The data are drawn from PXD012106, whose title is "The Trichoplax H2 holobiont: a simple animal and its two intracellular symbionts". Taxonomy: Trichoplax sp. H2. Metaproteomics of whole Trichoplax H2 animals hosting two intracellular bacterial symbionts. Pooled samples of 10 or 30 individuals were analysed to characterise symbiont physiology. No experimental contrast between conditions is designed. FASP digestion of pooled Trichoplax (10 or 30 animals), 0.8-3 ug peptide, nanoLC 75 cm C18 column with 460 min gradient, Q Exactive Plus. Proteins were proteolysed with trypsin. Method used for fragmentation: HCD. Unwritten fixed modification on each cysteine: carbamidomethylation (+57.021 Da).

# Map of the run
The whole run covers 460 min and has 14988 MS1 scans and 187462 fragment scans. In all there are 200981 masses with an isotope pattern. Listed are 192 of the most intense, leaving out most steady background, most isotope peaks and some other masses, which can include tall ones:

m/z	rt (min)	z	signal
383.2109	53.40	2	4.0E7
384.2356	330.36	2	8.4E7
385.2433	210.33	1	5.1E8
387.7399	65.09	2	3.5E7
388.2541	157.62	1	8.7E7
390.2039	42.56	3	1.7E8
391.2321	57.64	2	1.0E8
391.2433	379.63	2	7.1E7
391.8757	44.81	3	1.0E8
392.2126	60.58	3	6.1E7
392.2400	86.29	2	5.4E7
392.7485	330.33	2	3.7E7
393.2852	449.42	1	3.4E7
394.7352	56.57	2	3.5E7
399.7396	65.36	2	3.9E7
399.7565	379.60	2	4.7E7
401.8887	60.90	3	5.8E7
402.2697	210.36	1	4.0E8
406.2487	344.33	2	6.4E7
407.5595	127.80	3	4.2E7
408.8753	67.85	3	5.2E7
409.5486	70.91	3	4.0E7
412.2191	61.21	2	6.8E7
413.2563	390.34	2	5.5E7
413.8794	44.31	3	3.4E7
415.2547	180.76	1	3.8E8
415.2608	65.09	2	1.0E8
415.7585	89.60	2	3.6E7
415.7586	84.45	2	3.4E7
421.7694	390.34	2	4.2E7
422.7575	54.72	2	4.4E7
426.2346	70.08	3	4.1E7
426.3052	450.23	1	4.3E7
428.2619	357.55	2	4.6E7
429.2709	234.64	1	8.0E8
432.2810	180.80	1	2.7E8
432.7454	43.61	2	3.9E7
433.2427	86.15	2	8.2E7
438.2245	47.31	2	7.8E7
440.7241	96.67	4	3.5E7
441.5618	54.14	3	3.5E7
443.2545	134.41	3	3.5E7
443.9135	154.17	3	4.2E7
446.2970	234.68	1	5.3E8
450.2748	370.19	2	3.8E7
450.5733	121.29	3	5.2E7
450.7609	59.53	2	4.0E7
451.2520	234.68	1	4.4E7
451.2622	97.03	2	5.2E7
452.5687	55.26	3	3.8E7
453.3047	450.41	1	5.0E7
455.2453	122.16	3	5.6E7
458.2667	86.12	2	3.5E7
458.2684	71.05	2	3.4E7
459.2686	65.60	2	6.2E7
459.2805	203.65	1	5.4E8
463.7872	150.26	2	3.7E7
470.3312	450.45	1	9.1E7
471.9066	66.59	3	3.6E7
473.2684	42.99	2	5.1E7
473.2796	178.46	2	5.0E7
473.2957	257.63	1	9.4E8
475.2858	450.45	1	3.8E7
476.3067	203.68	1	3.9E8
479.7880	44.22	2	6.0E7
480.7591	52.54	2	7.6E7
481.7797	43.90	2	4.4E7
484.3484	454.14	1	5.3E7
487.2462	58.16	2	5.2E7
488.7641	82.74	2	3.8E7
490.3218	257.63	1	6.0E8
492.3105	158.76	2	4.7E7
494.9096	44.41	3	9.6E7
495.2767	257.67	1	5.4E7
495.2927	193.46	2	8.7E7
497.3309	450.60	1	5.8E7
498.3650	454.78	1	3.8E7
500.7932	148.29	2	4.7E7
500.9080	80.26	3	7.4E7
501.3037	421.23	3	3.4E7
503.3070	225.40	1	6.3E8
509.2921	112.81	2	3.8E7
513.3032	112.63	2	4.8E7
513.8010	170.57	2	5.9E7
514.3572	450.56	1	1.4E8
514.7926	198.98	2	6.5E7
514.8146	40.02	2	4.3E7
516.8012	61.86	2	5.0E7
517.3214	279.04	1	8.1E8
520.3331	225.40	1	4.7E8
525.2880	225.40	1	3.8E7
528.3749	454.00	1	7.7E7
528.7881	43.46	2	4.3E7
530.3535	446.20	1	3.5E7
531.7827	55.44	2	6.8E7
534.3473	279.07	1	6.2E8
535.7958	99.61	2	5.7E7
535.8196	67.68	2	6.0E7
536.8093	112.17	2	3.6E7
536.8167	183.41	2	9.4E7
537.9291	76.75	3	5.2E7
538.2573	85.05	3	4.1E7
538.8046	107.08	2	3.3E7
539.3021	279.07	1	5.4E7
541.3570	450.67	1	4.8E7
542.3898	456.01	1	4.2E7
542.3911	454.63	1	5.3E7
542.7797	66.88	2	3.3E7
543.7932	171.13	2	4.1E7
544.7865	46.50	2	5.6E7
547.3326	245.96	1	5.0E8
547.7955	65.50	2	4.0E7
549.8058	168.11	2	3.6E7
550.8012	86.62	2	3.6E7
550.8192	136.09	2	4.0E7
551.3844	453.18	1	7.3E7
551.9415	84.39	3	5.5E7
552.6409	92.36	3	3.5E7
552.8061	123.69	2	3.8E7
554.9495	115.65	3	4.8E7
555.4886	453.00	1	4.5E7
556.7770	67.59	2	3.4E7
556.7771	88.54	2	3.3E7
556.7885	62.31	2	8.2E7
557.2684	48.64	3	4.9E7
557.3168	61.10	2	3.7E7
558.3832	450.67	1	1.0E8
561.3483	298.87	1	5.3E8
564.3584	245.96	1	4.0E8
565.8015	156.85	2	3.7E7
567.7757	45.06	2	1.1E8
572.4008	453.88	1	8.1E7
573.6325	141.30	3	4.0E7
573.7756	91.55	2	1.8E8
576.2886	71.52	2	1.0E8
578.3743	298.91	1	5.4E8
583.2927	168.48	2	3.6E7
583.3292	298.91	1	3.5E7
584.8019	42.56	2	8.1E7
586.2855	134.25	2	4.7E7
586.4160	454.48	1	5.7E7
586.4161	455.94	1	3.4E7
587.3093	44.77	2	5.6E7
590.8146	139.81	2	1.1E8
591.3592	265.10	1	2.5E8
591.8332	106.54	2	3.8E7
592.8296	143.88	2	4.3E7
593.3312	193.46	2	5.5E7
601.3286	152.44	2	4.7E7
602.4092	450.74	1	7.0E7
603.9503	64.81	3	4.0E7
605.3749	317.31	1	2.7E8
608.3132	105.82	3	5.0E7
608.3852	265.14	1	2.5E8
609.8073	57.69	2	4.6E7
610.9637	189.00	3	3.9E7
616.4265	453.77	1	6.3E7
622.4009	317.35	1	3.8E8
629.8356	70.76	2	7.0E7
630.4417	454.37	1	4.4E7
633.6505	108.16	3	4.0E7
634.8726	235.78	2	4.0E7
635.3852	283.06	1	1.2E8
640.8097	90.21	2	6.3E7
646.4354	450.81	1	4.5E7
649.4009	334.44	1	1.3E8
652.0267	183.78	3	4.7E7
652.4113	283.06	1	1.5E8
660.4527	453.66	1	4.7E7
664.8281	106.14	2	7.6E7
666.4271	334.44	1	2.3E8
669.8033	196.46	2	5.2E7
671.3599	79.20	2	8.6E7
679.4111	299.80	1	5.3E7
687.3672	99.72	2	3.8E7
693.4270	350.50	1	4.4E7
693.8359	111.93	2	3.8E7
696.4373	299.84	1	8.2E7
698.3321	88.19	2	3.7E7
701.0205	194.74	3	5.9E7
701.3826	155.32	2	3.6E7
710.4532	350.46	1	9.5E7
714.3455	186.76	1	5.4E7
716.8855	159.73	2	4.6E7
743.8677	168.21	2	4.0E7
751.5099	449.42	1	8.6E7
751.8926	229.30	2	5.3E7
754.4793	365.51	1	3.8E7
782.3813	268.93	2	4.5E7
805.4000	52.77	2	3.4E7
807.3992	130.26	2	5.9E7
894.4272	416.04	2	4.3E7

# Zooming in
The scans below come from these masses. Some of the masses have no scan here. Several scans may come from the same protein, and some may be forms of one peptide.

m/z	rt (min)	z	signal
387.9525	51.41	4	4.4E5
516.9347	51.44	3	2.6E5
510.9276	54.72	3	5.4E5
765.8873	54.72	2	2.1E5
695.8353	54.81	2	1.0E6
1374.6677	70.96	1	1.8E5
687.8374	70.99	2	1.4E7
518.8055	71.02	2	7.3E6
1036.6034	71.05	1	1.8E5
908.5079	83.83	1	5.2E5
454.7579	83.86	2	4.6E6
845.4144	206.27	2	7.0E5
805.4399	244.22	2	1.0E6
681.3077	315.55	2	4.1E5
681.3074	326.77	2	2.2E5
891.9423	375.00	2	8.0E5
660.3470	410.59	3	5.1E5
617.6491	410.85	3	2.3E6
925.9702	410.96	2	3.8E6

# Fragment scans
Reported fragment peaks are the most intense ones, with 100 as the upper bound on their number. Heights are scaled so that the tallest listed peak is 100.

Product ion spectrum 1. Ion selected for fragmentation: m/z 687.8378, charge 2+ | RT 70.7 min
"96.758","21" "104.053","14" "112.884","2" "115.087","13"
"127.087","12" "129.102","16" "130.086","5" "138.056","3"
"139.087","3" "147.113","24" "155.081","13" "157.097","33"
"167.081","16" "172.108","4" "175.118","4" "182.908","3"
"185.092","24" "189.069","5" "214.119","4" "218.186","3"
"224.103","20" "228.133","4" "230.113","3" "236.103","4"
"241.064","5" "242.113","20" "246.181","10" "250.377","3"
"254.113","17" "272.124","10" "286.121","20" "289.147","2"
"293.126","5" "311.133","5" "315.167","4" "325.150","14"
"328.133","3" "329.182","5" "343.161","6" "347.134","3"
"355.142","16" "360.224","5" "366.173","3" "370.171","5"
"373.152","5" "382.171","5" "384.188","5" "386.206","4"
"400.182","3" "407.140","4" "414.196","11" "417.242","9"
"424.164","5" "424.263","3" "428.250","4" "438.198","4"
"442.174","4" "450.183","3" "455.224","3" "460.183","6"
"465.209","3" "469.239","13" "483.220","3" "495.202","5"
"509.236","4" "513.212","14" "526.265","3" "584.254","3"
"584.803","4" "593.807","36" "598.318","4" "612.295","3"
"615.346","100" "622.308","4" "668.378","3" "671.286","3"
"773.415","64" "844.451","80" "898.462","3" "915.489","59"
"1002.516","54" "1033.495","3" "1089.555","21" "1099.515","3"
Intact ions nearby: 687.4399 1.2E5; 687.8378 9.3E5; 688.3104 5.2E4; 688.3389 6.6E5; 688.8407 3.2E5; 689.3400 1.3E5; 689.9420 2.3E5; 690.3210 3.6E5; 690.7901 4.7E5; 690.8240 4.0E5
Marked peaks:
* 147.113 = y1+
* 246.181 = y2+
* 360.224 = y3+
* 417.242 = y4+
* 615.346 = y6+
* 773.415 = y8+
* 844.451 = y9+
* 915.489 = y10+
* 1002.516 = y11+
* 1089.555 = y12+
* 593.807 = y13++
* 189.069 = b2+
* 286.121 = b3+
* 373.152 = b4+
* 460.183 = b5+
* 129.102 = y1-H2O+
* 130.086 = y1-NH3+
* 598.318 = y6-NH3+
* 668.378 = y7-H2O+
* 898.462 = y10-NH3+
* 584.803 = y13-H2O++
* 355.142 = b4-H2O+
* 442.174 = b5-H2O+
* 513.212 = b6-H2O+
* 584.254 = b7-H2O+
* 671.286 = b8-H2O+
* 127.087 = internal-GP-CO
* 155.081 = internal-GP
* 157.097 = internal-PS-CO
* 167.081 = internal-PS-H2O
* 185.092 = internal-PS
* 214.119 = internal-NV
* 224.103 = internal-GPS-H2O
* 230.113 = internal-SAA
* 242.113 = internal-GPS
* 254.113 = internal-PSS-H2O
* 272.124 = internal-PSS
* 343.161 = internal-PSSA
* 370.171 = internal-PTGN
* 414.196 = internal-PSSAA
* 469.239 = internal-PTGNV
* 104.053 = immonium M
Leading candidate: MGPSSAASAPTGNVK
Conf.: 0.99
Protein: GTP-binding protein o-rab1 (TRIADDRAFT_49844, B3RKM7, Trichoplax adhaerens)

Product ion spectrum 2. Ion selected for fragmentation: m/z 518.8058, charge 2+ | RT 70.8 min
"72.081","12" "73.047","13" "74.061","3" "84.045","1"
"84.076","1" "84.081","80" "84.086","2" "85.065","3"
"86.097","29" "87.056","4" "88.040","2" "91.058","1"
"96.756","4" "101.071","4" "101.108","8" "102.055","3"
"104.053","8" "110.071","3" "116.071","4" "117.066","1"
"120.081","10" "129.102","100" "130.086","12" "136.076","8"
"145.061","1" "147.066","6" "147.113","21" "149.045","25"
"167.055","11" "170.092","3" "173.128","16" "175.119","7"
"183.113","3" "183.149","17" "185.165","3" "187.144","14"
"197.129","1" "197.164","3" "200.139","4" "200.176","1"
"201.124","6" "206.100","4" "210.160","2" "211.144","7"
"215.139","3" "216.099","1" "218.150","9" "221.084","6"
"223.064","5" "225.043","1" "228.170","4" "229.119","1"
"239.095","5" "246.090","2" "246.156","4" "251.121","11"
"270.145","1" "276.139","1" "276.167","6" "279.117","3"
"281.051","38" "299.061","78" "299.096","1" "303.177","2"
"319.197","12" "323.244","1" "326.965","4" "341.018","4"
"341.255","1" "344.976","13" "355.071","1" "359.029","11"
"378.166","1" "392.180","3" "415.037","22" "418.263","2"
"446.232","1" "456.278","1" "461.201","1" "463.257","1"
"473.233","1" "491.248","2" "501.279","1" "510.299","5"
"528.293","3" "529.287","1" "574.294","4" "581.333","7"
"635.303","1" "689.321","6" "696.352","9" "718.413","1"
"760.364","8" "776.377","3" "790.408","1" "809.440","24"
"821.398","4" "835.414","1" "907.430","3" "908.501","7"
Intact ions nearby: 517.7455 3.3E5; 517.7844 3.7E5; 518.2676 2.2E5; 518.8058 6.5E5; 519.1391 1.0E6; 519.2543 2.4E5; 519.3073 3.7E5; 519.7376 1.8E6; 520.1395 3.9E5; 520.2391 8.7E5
Marked peaks:
* 147.113 = y1+
* 218.150 = y2+
* 319.197 = y3+
* 418.263 = y4+
* 581.333 = y5+
* 696.352 = y6+
* 809.440 = y7+
* 908.501 = y8+
* 228.170 = b2+
* 341.255 = b3+
* 456.278 = b4+
* 718.413 = b6+
* 129.102 = y1-H2O+
* 130.086 = y1-NH3+
* 200.139 = y2-H2O+
* 201.124 = y2-NH3+
* 210.160 = b2-H2O+
* 211.144 = b2-NH3+
* 323.244 = b3-H2O+
* 101.108 = a1+
* 200.176 = a2+
* 510.299 = prec-NH3++
* 378.166 = internal-DYV
* 392.180 = internal-IDY
* 491.248 = internal-VIDY
* 72.081 = immonium V
* 74.061 = immonium T
* 84.081 = immonium K-NH3
* 86.097 = immonium L/I
* 88.040 = immonium D
* 136.076 = immonium Y
Leading candidate: KVIDYVTAK
Conf.: 0.99
Protein: GTP-binding protein o-rab1 (TRIADDRAFT_49844, B3RKM7, Trichoplax adhaerens)
Apparently also in the isolation window: MFADQAEAR, charge 2, m/z 519.74; its peaks: y1+ 175.119, y2+ 246.156, b2+ 279.117, y4+ 446.232, y5+ 574.294, y6+ 689.321, y8+ 907.430

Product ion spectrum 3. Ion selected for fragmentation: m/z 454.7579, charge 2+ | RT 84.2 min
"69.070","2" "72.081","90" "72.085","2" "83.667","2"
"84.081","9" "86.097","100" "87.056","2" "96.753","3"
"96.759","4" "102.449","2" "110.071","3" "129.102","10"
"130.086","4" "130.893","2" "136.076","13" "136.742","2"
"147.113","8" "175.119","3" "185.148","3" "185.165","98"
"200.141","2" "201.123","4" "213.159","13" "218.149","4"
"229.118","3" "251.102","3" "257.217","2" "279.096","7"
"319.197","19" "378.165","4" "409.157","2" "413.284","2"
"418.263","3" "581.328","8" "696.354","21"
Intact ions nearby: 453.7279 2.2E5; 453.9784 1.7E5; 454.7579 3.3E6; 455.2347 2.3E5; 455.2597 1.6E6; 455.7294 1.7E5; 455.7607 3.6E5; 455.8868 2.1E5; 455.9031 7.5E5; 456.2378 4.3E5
Relative to scan 2, the neutral mass is about 128.10 Da lighter. The peaks in common include scan 2's y1+, y2+, y3+, y4+, y5+ and y6+. Shifted by that mass: that scan's b3+ to 213.159 (b2+ here).
Marked peaks:
* 147.113 = y1+
* 218.149 = y2+
* 319.197 = y3+
* 418.263 = y4+
* 581.328 = y5+
* 696.354 = y6+
* 213.159 = b2+
* 129.102 = y1-H2O+
* 130.086 = y1-NH3+
* 200.141 = y2-H2O+
* 201.123 = y2-NH3+
* 185.165 = a2+
* 229.118 = internal-ID
* 251.102 = internal-DY-CO
* 279.096 = internal-DY
* 378.165 = internal-DYV
* 72.081 = immonium V
* 84.081 = immonium K-NH3
* 86.097 = immonium L/I
* 136.076 = immonium Y
Leading candidate: VIDYVTAK
Conf.: 0.99
Protein: GTP-binding protein o-rab1 (TRIADDRAFT_49844, B3RKM7, Trichoplax adhaerens)

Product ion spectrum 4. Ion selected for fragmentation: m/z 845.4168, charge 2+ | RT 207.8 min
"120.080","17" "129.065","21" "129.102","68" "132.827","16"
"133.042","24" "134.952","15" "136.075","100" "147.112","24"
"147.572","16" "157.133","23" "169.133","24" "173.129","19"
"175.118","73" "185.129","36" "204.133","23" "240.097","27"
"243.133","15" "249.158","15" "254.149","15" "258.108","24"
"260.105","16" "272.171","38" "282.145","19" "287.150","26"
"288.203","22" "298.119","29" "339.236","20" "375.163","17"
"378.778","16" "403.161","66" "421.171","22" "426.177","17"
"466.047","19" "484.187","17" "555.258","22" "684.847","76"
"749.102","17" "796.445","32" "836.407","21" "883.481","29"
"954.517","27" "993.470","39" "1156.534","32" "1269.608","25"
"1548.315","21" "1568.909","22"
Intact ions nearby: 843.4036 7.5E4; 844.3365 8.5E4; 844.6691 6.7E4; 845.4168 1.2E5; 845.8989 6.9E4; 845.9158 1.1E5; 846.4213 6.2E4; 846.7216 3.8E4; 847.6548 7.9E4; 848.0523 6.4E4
Marked peaks: none made
Leading candidate: unidentified

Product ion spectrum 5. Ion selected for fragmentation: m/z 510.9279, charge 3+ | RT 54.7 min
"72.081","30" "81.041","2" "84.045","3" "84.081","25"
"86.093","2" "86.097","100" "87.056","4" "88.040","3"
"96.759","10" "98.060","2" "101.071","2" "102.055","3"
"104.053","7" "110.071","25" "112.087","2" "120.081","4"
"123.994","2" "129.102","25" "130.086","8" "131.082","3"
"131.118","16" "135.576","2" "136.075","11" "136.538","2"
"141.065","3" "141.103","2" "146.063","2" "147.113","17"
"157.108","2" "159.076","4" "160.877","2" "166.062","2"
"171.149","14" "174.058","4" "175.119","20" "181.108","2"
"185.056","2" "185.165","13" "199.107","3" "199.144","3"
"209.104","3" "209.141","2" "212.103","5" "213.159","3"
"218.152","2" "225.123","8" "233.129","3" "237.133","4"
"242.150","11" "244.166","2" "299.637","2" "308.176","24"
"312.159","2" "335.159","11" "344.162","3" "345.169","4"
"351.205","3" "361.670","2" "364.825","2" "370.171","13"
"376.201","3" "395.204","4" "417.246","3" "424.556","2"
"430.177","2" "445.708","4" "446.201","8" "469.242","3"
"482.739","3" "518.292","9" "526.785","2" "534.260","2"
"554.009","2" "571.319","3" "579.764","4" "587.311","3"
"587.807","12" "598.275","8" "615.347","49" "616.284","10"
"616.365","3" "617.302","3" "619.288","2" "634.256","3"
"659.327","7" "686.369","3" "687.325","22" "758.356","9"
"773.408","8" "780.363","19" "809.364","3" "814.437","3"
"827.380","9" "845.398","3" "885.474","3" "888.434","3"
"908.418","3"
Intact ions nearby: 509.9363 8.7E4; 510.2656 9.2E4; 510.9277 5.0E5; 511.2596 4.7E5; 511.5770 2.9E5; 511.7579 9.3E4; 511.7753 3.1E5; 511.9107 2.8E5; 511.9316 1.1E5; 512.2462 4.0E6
Relative to scan 1, this peptide measures about 156.10 Da heavier. Recurring here: scan 1's y1+, y4+, y6+ and y8+. Moved by the same mass: that scan's b2+ to 345.169 (b3+ here), b5+ to 616.284 (b6+ here).
Marked peaks:
* 147.113 = y1+
* 417.246 = y4+
* 518.292 = y5+
* 615.347 = y6+
* 308.176 = y6++
* 773.408 = y8+
* 345.169 = b3+
* 616.284 = b6+
* 687.325 = b7+
* 344.162 = b7++
* 758.356 = b8+
* 845.398 = b9+
* 129.102 = y1-H2O+
* 130.086 = y1-NH3+
* 598.275 = b6-H2O+
* 299.637 = b6-H2O++
* 335.159 = b7-H2O++
* 827.380 = b9-H2O+
* 659.327 = a7+
* 370.171 = internal-PTGN
* 469.242 = internal-PTGNV
* 72.081 = immonium V
* 84.081 = immonium K-NH3
* 87.056 = immonium N
* 104.053 = immonium M
* 112.087 = immonium R-NH3
Leading candidate: RMGPSSAASAPTGNVK
Conf.: 0.99
Protein: GTP-binding protein o-rab1 (TRIADDRAFT_49844, B3RKM7, Trichoplax adhaerens)

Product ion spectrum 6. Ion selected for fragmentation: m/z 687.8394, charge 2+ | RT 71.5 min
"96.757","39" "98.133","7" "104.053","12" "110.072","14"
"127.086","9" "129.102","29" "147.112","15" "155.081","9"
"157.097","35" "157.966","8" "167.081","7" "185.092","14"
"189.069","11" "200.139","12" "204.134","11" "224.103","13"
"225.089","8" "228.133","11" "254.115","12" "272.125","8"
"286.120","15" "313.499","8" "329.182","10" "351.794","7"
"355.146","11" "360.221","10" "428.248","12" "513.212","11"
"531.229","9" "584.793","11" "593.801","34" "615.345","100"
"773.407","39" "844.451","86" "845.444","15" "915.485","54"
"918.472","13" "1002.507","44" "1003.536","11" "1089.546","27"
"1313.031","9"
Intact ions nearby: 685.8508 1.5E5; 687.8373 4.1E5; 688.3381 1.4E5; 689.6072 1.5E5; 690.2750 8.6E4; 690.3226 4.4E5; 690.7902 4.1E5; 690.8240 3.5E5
The same precursor as scan 1. Shared peaks include that scan's y3+, y6+, y8+, y9+, y10+, y11+, y12+ and y13++.
Marked peaks:
* 147.112 = y1+
* 360.221 = y3+
* 615.345 = y6+
* 773.407 = y8+
* 844.451 = y9+
* 915.485 = y10+
* 1002.507 = y11+
* 1089.546 = y12+
* 593.801 = y13++
* 189.069 = b2+
* 286.120 = b3+
* 531.229 = b6+
* 129.102 = y1-H2O+
* 584.793 = y13-H2O++
* 355.146 = b4-H2O+
* 513.212 = b6-H2O+
* 127.086 = internal-GP-CO
* 155.081 = internal-GP
* 157.097 = internal-PS-CO
* 167.081 = internal-PS-H2O
* 185.092 = internal-PS
* 104.053 = immonium M
Leading candidate: MGPSSAASAPTGNVK
Conf.: 0.99
Protein: GTP-binding protein o-rab1 (TRIADDRAFT_49844, B3RKM7, Trichoplax adhaerens)

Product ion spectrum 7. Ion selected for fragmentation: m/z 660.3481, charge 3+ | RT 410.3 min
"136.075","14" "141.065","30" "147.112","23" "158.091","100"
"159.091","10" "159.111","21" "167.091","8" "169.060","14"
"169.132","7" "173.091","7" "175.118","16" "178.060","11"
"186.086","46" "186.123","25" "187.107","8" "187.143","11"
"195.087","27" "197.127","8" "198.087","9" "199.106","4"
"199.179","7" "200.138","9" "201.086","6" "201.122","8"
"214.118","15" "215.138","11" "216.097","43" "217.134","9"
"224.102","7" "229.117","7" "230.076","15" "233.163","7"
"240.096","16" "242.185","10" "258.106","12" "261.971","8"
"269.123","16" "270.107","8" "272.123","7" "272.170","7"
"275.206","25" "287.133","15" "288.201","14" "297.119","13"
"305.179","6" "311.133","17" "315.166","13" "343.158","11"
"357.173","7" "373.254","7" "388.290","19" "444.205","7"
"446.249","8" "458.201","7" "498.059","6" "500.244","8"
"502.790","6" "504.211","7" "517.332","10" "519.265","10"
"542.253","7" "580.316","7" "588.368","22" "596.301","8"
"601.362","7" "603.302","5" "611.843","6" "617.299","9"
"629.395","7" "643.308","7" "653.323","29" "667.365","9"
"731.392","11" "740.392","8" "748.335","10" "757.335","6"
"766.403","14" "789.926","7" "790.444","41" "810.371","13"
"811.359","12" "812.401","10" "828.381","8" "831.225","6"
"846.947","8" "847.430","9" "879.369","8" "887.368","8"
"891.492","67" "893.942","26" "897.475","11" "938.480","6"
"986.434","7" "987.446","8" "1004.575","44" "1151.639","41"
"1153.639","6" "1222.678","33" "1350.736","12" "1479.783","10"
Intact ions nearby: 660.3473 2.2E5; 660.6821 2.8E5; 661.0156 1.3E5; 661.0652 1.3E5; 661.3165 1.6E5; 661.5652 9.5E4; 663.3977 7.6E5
Marked peaks:
* 147.112 = y1+
* 275.206 = y2+
* 388.290 = y3+
* 517.332 = y4+
* 588.368 = y5+
* 790.444 = y7+
* 891.492 = y8+
* 446.249 = y8++
* 1004.575 = y9+
* 502.790 = y9++
* 1151.639 = y10+
* 1222.678 = y11+
* 611.843 = y11++
* 1350.736 = y12+
* 1479.783 = y13+
* 740.392 = y13++
* 789.926 = y14++
* 846.947 = y15++
* 897.475 = y16++
* 186.086 = b2+
* 287.133 = b3+
* 500.244 = b5+
* 757.335 = b7+
* 828.381 = b8+
* 667.365 = y12-NH3++
* 731.392 = y13-H2O++
* 169.060 = b2-NH3+
* 269.123 = b3-H2O+
* 270.107 = b3-NH3+
* 810.371 = b8-H2O+
* 811.359 = b8-NH3+
* 158.091 = a2+
* 173.091 = internal-AT
* 186.123 = internal-NV-CO
* 187.143 = internal-LT-CO
* 197.127 = internal-LT-H2O
* 198.087 = internal-TN-H2O
* 201.086 = internal-AE
* 201.122 = internal-VE-CO
* 214.118 = internal-NV
* 215.138 = internal-LT
* 216.097 = internal-TN
* 229.117 = internal-VE
* 240.096 = internal-EQ-H2O
* 242.185 = internal-IK
* 258.106 = internal-EQ
* 272.123 = internal-AAE
* 315.166 = internal-TNV
* 343.158 = internal-NVE
* 357.173 = internal-VEQ
* 444.205 = internal-TNVE
Leading candidate: NATNVEQAFLTMAAEIKK
Conf.: 0.99
Protein: GTP-binding protein o-rab1 (TRIADDRAFT_49844, B3RKM7, Trichoplax adhaerens)

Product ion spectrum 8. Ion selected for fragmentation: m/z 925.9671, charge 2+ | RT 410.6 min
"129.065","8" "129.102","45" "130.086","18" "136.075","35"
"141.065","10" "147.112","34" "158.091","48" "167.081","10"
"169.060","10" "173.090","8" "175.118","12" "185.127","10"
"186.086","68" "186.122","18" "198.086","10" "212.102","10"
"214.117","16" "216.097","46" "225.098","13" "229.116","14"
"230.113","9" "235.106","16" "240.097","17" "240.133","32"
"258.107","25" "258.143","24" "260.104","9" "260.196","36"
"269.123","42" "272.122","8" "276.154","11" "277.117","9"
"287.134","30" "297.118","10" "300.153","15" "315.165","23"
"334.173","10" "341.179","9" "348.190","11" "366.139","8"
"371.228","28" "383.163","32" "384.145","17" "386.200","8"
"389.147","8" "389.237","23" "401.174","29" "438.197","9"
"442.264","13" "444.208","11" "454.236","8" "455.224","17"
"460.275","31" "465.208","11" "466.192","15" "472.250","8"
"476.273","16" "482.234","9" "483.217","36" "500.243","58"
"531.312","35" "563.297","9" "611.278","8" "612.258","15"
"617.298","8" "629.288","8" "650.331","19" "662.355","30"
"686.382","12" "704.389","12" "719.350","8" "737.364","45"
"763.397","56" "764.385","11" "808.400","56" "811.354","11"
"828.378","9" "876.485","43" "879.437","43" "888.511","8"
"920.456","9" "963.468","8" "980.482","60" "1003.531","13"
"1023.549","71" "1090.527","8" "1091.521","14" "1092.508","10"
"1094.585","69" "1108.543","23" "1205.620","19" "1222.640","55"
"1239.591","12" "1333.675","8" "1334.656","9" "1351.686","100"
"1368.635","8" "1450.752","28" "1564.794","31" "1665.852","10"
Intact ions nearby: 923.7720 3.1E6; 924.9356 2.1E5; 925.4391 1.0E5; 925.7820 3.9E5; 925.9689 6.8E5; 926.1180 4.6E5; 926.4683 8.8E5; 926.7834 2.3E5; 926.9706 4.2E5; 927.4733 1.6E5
Against scan 7, this peptide measures about 128.10 Da lighter. The peaks in common include scan 7's b2+, b3+, b5+, b8+ and y1+. Shifted by that mass: that scan's y4+ to 389.237 (y3+ here), y5+ to 460.275 (y4+ here), y7+ to 662.355 (y6+ here), y8+ to 763.397 (y7+ here), y9+ to 876.485 (y8+ here).
Marked peaks:
* 147.112 = y1+
* 260.196 = y2+
* 389.237 = y3+
* 460.275 = y4+
* 531.312 = y5+
* 662.355 = y6+
* 763.397 = y7+
* 876.485 = y8+
* 1023.549 = y9+
* 1094.585 = y10+
* 1222.640 = y11+
* 1351.686 = y12+
* 1450.752 = y13+
* 1564.794 = y14+
* 1665.852 = y15+
* 186.086 = b2+
* 287.134 = b3+
* 401.174 = b4+
* 500.243 = b5+
* 629.288 = b6+
* 828.378 = b8+
* 129.102 = y1-H2O+
* 130.086 = y1-NH3+
* 371.228 = y3-H2O+
* 442.264 = y4-H2O+
* 1205.620 = y11-NH3+
* 1333.675 = y12-H2O+
* 1334.656 = y12-NH3+
* 169.060 = b2-NH3+
* 269.123 = b3-H2O+
* 383.163 = b4-H2O+
* 384.145 = b4-NH3+
* 482.234 = b5-H2O+
* 483.217 = b5-NH3+
* 611.278 = b6-H2O+
* 612.258 = b6-NH3+
* 811.354 = b8-NH3+
* 158.091 = a2+
* 472.250 = a5+
* 173.090 = internal-AT
* 186.122 = internal-NV-CO
* 198.086 = internal-TN-H2O
* 214.117 = internal-NV
* 216.097 = internal-TN
* 229.116 = internal-VE
* 230.113 = internal-EQ-CO
* 240.097 = internal-EQ-H2O
* 258.107 = internal-EQ
* 272.122 = internal-AAE
* 315.165 = internal-TNV
* 386.200 = internal-ATNV
* 444.208 = internal-TNVE
Leading candidate: NATNVEQAFLTMAAEIK
Conf.: 0.99
Protein: GTP-binding protein o-rab1 (TRIADDRAFT_49844, B3RKM7, Trichoplax adhaerens)
Apparently also in the isolation window: EKLAYVALDFEQEMQTAASSSSLEK, charge 3, m/z 925.78; its peaks: b2+ 258.143, y2+ 276.154, y5+ 563.297, y6+ 650.331, y7+ 737.364, y8+ 808.400, y9+ 879.437, b8+ 888.511, y10+ 980.482, y11+ 1108.543

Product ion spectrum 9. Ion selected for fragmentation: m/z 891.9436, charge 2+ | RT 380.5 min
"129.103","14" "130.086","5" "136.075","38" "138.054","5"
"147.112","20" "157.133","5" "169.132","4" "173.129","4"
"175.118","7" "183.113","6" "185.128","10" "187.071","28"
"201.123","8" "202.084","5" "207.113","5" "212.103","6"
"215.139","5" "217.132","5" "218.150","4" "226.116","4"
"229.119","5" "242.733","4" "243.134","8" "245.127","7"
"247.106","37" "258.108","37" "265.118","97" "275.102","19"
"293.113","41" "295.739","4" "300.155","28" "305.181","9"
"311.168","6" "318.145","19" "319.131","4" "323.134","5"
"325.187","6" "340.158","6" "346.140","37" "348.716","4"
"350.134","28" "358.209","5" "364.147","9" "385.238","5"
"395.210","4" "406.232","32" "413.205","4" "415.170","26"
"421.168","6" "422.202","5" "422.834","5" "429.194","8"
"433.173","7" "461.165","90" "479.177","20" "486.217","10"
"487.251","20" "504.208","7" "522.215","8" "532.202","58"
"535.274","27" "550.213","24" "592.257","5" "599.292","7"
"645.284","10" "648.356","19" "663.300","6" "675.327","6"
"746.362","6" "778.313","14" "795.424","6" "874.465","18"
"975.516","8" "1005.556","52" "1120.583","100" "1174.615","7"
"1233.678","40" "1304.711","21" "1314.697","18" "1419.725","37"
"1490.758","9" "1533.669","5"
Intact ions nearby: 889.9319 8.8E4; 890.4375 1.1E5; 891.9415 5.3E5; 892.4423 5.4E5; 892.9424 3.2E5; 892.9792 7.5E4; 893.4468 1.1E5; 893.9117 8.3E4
Marked peaks:
* 147.112 = y1+
* 218.150 = y2+
* 305.181 = y3+
* 406.232 = y4+
* 535.274 = y5+
* 648.356 = y6+
* 795.424 = y7+
* 1005.556 = y9+
* 1120.583 = y10+
* 1233.678 = y11+
* 1304.711 = y12+
* 1419.725 = y13+
* 1490.758 = y14+
* 293.113 = b2+
* 364.147 = b3+
* 479.177 = b4+
* 550.213 = b5+
* 663.300 = b6+
* 778.313 = b7+
* 129.103 = y1-H2O+
* 130.086 = y1-NH3+
* 201.123 = y2-NH3+
* 874.465 = y8-H2O+
* 275.102 = b2-H2O+
* 346.140 = b3-H2O+
* 461.165 = b4-H2O+
* 532.202 = b5-H2O+
* 645.284 = b6-H2O+
* 265.118 = a2+
* 522.215 = a5+
* 157.133 = internal-AL-CO
* 185.128 = internal-AL
* 187.071 = internal-AD
* 215.139 = internal-LE-CO
* 217.132 = internal-PF-CO
* 229.119 = internal-LD
* 243.134 = internal-LE
* 245.127 = internal-PF
* 258.108 = internal-ADA
* 300.155 = internal-DAL
* 350.134 = internal-YAD
* 358.209 = internal-IPF
* 421.168 = internal-YADA
* 487.251 = internal-PFLE
* 136.075 = immonium Y
Leading candidate: EYADALDIPFLETSAK
Conf.: 0.99
Protein: GTP-binding protein o-rab1 (TRIADDRAFT_49844, B3RKM7, Trichoplax adhaerens)

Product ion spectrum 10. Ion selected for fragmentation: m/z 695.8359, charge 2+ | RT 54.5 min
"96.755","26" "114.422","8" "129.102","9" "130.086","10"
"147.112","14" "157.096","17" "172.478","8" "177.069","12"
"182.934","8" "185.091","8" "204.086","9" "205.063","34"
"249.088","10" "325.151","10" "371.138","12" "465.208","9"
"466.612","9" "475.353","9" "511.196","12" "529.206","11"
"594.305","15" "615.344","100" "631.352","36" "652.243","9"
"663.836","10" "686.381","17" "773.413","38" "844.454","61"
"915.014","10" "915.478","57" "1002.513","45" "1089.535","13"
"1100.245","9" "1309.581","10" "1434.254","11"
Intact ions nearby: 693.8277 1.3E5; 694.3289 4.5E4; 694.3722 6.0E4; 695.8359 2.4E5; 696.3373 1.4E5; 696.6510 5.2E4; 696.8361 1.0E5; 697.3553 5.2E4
Compared with scan 6, this peptide measures about 15.99 Da heavier. Recurring here: scan 6's y1+, y6+, y8+, y9+, y10+ and y11+. Shifted by that mass: that scan's b2+ to 205.063.
Marked peaks:
* 147.112 = y1+
* 615.344 = y6+
* 686.381 = y7+
* 773.413 = y8+
* 844.454 = y9+
* 915.478 = y10+
* 1002.513 = y11+
* 205.063 = b2+
* 129.102 = y1-H2O+
* 130.086 = y1-NH3+
* 325.151 = b4-CH4SO+
* 371.138 = b4-H2O+
* 529.206 = b6-H2O+
* 177.069 = a2+
* 663.836 = prec-CH4SO++
* 157.096 = internal-PS-CO
* 185.091 = internal-PS
Leading candidate: M[+15.9949]GPSSAASAPTGNVK
Conf.: 0.99
Protein: GTP-binding protein o-rab1 (TRIADDRAFT_49844, B3RKM7, Trichoplax adhaerens)

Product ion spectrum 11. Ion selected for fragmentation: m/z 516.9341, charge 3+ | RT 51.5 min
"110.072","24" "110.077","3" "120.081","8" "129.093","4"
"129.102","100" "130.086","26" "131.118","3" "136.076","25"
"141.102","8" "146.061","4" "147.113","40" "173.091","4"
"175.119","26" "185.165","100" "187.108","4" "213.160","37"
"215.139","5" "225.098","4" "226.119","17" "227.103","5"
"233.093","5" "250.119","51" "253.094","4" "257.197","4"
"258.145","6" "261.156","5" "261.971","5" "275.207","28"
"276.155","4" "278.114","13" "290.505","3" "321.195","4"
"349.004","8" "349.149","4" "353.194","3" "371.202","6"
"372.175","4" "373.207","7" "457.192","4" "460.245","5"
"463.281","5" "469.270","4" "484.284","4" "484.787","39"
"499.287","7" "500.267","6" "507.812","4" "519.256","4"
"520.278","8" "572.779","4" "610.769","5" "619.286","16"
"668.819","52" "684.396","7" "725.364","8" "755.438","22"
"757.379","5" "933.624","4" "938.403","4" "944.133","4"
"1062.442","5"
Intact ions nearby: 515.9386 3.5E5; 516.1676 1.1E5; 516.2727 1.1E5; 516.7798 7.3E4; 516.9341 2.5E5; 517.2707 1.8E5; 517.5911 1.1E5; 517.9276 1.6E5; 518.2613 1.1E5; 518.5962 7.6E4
Marked peaks:
* 147.113 = y1+
* 275.207 = y2+
* 938.403 = y7+
* 619.286 = y10++
* 668.819 = y11++
* 725.364 = y12++
* 213.160 = b2+
* 129.102 = y1-H2O+
* 130.086 = y1-NH3+
* 257.197 = y2-H2O+
* 373.207 = y3-NH3+
* 187.108 = y3-NH3++
* 610.769 = y10-NH3++
* 185.165 = a2+
Leading candidate: VLVGNKCDCLDKK
Conf.: 0.95
Protein: a variant or close relative of GTP-binding protein o-rab1 (TRIADDRAFT_49844, B3RKM7, Trichoplax adhaerens)

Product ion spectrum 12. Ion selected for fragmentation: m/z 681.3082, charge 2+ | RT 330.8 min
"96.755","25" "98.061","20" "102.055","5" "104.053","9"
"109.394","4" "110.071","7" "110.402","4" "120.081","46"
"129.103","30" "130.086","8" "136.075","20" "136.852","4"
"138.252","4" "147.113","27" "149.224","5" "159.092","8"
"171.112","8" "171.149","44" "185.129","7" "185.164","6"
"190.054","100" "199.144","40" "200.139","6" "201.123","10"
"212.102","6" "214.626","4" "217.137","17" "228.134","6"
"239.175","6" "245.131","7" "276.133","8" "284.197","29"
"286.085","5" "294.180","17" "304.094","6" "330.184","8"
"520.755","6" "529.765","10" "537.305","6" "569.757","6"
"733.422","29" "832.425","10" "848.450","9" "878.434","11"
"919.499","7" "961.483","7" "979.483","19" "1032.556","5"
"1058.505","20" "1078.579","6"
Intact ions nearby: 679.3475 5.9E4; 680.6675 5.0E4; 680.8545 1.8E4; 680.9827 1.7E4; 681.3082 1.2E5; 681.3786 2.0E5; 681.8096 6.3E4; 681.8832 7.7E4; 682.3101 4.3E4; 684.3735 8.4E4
Marked peaks:
* 147.113 = y1+
* 294.180 = y2+
* 832.425 = y6+
* 961.483 = y7+
* 1058.505 = y8+
* 529.765 = y8++
* 190.054 = b1+
* 304.094 = b2+
* 129.103 = y1-H2O+
* 130.086 = y1-NH3+
* 537.305 = y4-NH3+
* 520.755 = y8-H2O++
* 286.085 = b2-H2O+
* 212.102 = internal-NP
* 102.055 = immonium E
* 104.053 = immonium M
* 120.081 = immonium F
* 136.075 = immonium Y
Leading candidate: [+42.0106]-M[+15.9949]NPEYDFLFK
Conf.: 0.99
Protein: GTP-binding protein o-rab1 (TRIADDRAFT_49844, B3RKM7, Trichoplax adhaerens)

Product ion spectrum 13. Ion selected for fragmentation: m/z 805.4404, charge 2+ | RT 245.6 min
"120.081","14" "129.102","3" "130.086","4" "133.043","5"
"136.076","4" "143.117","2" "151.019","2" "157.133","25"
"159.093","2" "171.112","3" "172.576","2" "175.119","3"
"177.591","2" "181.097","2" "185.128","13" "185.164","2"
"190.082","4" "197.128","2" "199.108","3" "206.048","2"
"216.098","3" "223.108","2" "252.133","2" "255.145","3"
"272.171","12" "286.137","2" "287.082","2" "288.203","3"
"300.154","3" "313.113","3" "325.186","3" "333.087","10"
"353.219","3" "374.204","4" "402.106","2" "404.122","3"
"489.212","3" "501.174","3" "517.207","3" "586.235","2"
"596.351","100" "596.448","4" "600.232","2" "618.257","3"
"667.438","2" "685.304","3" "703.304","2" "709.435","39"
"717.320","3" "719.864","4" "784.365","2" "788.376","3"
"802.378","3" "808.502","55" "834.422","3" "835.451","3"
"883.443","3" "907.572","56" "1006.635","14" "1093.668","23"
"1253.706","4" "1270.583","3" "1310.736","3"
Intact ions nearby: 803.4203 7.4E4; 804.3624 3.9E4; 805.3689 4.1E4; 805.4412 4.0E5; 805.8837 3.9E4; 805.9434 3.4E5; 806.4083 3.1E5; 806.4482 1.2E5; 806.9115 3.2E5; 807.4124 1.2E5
Marked peaks: none made
Leading candidate: none found

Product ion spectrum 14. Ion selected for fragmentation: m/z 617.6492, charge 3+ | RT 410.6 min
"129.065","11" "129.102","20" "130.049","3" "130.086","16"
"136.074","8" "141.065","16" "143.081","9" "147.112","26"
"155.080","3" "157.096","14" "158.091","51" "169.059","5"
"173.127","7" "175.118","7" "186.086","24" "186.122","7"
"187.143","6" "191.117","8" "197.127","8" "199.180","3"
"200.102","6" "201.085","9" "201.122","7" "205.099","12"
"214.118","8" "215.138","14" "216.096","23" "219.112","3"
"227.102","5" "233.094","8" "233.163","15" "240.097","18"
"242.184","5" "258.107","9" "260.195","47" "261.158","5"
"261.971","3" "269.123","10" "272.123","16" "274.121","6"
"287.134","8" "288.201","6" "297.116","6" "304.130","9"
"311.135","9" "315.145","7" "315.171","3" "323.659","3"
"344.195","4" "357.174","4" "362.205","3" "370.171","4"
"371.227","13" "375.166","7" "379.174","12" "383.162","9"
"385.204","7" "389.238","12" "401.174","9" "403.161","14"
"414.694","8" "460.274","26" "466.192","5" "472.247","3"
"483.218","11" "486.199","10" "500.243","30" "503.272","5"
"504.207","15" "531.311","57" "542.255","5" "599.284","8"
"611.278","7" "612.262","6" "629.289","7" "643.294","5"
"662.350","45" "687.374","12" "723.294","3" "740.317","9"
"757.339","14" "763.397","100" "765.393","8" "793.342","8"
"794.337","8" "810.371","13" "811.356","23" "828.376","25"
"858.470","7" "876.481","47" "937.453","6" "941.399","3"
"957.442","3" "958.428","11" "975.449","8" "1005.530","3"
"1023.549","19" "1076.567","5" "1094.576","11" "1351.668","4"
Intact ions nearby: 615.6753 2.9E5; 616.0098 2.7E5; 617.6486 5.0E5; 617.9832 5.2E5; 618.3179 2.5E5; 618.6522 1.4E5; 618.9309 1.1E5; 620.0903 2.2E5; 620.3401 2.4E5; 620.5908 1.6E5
Same neutral mass as scan 8, in a different charge state and at about the same time. Recurring here: that scan's y3+, y4+, y5+, y6+, y7+, y8+, y9+ and y10+.
Marked peaks:
* 147.112 = y1+
* 260.195 = y2+
* 389.238 = y3+
* 460.274 = y4+
* 531.311 = y5+
* 662.350 = y6+
* 763.397 = y7+
* 876.481 = y8+
* 1023.549 = y9+
* 1094.576 = y10+
* 186.086 = b2+
* 287.134 = b3+
* 401.174 = b4+
* 500.243 = b5+
* 629.289 = b6+
* 757.339 = b7+
* 828.376 = b8+
* 975.449 = b9+
* 129.102 = y1-H2O+
* 130.086 = y1-NH3+
* 242.184 = y2-H2O+
* 371.227 = y3-H2O+
* 858.470 = y8-H2O+
* 1005.530 = y9-H2O+
* 503.272 = y9-H2O++
* 1076.567 = y10-H2O+
* 169.059 = b2-NH3+
* 269.123 = b3-H2O+
* 383.162 = b4-H2O+
* 483.218 = b5-NH3+
* 611.278 = b6-H2O+
* 612.262 = b6-NH3+
* 740.317 = b7-NH3+
* 810.371 = b8-H2O+
* 811.356 = b8-NH3+
* 957.442 = b9-H2O+
* 958.428 = b9-NH3+
* 158.091 = a2+
* 472.247 = a5+
* 143.081 = internal-AA
* 186.122 = internal-NV-CO
* 187.143 = internal-LT-CO
* 191.117 = internal-AF-CO
* 197.127 = internal-LT-H2O
* 200.102 = internal-QA
* 201.085 = internal-AE
* 205.099 = internal-TM-CO
* 214.118 = internal-NV
* 215.138 = internal-LT
* 216.096 = internal-TN
* 219.112 = internal-AF
* 233.094 = internal-TM
* 233.163 = internal-FL-CO
* 240.097 = internal-EQ-H2O
* 258.107 = internal-EQ
* 261.158 = internal-FL
* 272.123 = internal-AAE
* 274.121 = internal-MAA
* 304.130 = internal-TMA
* 344.195 = internal-FLT-H2O
* 357.174 = internal-VEQ
* 362.205 = internal-FLT
* 375.166 = internal-TMAA
* 385.204 = internal-AAEI
* 403.161 = internal-MAAE
Leading candidate: NATNVEQAFLTMAAEIK
Conf.: 0.99
Protein: GTP-binding protein o-rab1 (TRIADDRAFT_49844, B3RKM7, Trichoplax adhaerens)

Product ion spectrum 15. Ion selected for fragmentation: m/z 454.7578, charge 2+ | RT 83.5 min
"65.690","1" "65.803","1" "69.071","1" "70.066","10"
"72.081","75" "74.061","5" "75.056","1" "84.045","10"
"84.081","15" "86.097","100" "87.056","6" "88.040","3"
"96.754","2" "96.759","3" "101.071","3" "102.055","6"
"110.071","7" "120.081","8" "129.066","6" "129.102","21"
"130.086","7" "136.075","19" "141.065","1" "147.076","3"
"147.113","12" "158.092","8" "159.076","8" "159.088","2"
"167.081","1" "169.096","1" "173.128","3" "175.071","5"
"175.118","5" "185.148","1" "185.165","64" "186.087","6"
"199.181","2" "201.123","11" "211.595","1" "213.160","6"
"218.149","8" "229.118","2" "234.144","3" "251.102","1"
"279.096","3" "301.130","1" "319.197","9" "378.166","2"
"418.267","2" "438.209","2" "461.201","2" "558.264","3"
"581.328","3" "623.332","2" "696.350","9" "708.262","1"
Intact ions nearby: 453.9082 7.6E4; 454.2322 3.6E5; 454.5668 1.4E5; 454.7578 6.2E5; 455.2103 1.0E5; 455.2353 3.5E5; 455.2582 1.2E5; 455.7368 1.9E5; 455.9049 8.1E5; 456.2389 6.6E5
Same precursor as scan 3. The peaks in common include scan 3's b2+, y1+, y2+, y3+, y4+, y5+ and y6+.
Marked peaks:
* 147.113 = y1+
* 218.149 = y2+
* 319.197 = y3+
* 418.267 = y4+
* 581.328 = y5+
* 696.350 = y6+
* 213.160 = b2+
* 129.102 = y1-H2O+
* 130.086 = y1-NH3+
* 201.123 = y2-NH3+
* 185.165 = a2+
* 229.118 = internal-ID
* 251.102 = internal-DY-CO
* 279.096 = internal-DY
* 378.166 = internal-DYV
* 72.081 = immonium V
* 74.061 = immonium T
* 84.081 = immonium K-NH3
* 86.097 = immonium L/I
* 88.040 = immonium D
* 136.075 = immonium Y
Leading candidate: VIDYVTAK
Conf.: 0.99
Protein: GTP-binding protein o-rab1 (TRIADDRAFT_49844, B3RKM7, Trichoplax adhaerens)

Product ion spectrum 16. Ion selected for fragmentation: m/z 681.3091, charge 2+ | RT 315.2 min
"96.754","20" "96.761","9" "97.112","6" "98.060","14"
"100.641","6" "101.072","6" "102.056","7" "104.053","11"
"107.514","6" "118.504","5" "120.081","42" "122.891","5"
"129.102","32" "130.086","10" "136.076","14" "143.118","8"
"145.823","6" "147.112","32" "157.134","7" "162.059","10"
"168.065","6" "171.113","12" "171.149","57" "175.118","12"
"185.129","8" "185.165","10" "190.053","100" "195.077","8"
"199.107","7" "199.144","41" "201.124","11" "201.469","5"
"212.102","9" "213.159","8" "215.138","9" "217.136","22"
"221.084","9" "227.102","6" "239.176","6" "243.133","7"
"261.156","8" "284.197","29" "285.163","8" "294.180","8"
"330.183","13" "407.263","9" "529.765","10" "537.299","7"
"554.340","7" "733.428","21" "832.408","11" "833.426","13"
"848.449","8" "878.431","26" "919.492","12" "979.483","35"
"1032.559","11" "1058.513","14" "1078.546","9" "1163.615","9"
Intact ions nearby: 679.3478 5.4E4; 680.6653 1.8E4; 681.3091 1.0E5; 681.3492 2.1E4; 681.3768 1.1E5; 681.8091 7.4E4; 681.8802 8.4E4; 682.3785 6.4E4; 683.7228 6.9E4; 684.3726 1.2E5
The same precursor as scan 12, but 16 min earlier. The peaks in common include that scan's b1+, y1+, y2+, y6+, y8+ and y8++.
Marked peaks:
* 147.112 = y1+
* 294.180 = y2+
* 407.263 = y3+
* 554.340 = y4+
* 832.408 = y6+
* 1058.513 = y8+
* 529.765 = y8++
* 190.053 = b1+
* 129.102 = y1-H2O+
* 130.086 = y1-NH3+
* 537.299 = y4-NH3+
* 162.059 = a1+
* 102.056 = immonium E
* 104.053 = immonium M
* 120.081 = immonium F
* 136.076 = immonium Y
Leading candidate: [+42.0106]-M[+15.9949]NPEYDFLFK
Conf.: 0.99
Protein: GTP-binding protein o-rab1 (TRIADDRAFT_49844, B3RKM7, Trichoplax adhaerens)

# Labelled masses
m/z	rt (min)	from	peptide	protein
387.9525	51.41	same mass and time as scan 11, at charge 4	VLVGNKCDCLDKK	a variant or close relative of GTP-binding protein o-rab1 (B3RKM7)
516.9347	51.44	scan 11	VLVGNKCDCLDKK	a variant or close relative of GTP-binding protein o-rab1 (B3RKM7)
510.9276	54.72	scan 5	RMGPSSAASAPTGNVK	GTP-binding protein o-rab1 (B3RKM7)
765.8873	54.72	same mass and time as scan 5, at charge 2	RMGPSSAASAPTGNVK	GTP-binding protein o-rab1 (B3RKM7)
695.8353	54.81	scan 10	M[+15.9949]GPSSAASAPTGNVK	GTP-binding protein o-rab1 (B3RKM7)
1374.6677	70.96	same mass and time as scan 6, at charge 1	MGPSSAASAPTGNVK	GTP-binding protein o-rab1 (B3RKM7)
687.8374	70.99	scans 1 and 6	MGPSSAASAPTGNVK	GTP-binding protein o-rab1 (B3RKM7)
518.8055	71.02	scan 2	KVIDYVTAK	GTP-binding protein o-rab1 (B3RKM7)
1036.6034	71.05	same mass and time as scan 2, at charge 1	KVIDYVTAK	GTP-binding protein o-rab1 (B3RKM7)
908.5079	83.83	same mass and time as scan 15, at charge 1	VIDYVTAK	GTP-binding protein o-rab1 (B3RKM7)
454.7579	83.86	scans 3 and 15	VIDYVTAK	GTP-binding protein o-rab1 (B3RKM7)
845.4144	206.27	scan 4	unassigned	-
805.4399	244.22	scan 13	unassigned	-
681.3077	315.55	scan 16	[+42.0106]-M[+15.9949]NPEYDFLFK	GTP-binding protein o-rab1 (B3RKM7)
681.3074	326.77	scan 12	[+42.0106]-M[+15.9949]NPEYDFLFK	GTP-binding protein o-rab1 (B3RKM7)
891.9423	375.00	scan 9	EYADALDIPFLETSAK	GTP-binding protein o-rab1 (B3RKM7)
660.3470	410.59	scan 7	NATNVEQAFLTMAAEIKK	GTP-binding protein o-rab1 (B3RKM7)
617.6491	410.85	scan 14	NATNVEQAFLTMAAEIK	GTP-binding protein o-rab1 (B3RKM7)
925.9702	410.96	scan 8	NATNVEQAFLTMAAEIK	GTP-binding protein o-rab1 (B3RKM7)

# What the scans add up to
- Scans 1, 2, 3, 5, 6, 7, 8, 9, 10, 11, 12, 14, 15 and 16: 9 peptides of GTP-binding protein o-rab1 (TRIADDRAFT_49844, B3RKM7, Trichoplax adhaerens) or of its close relatives.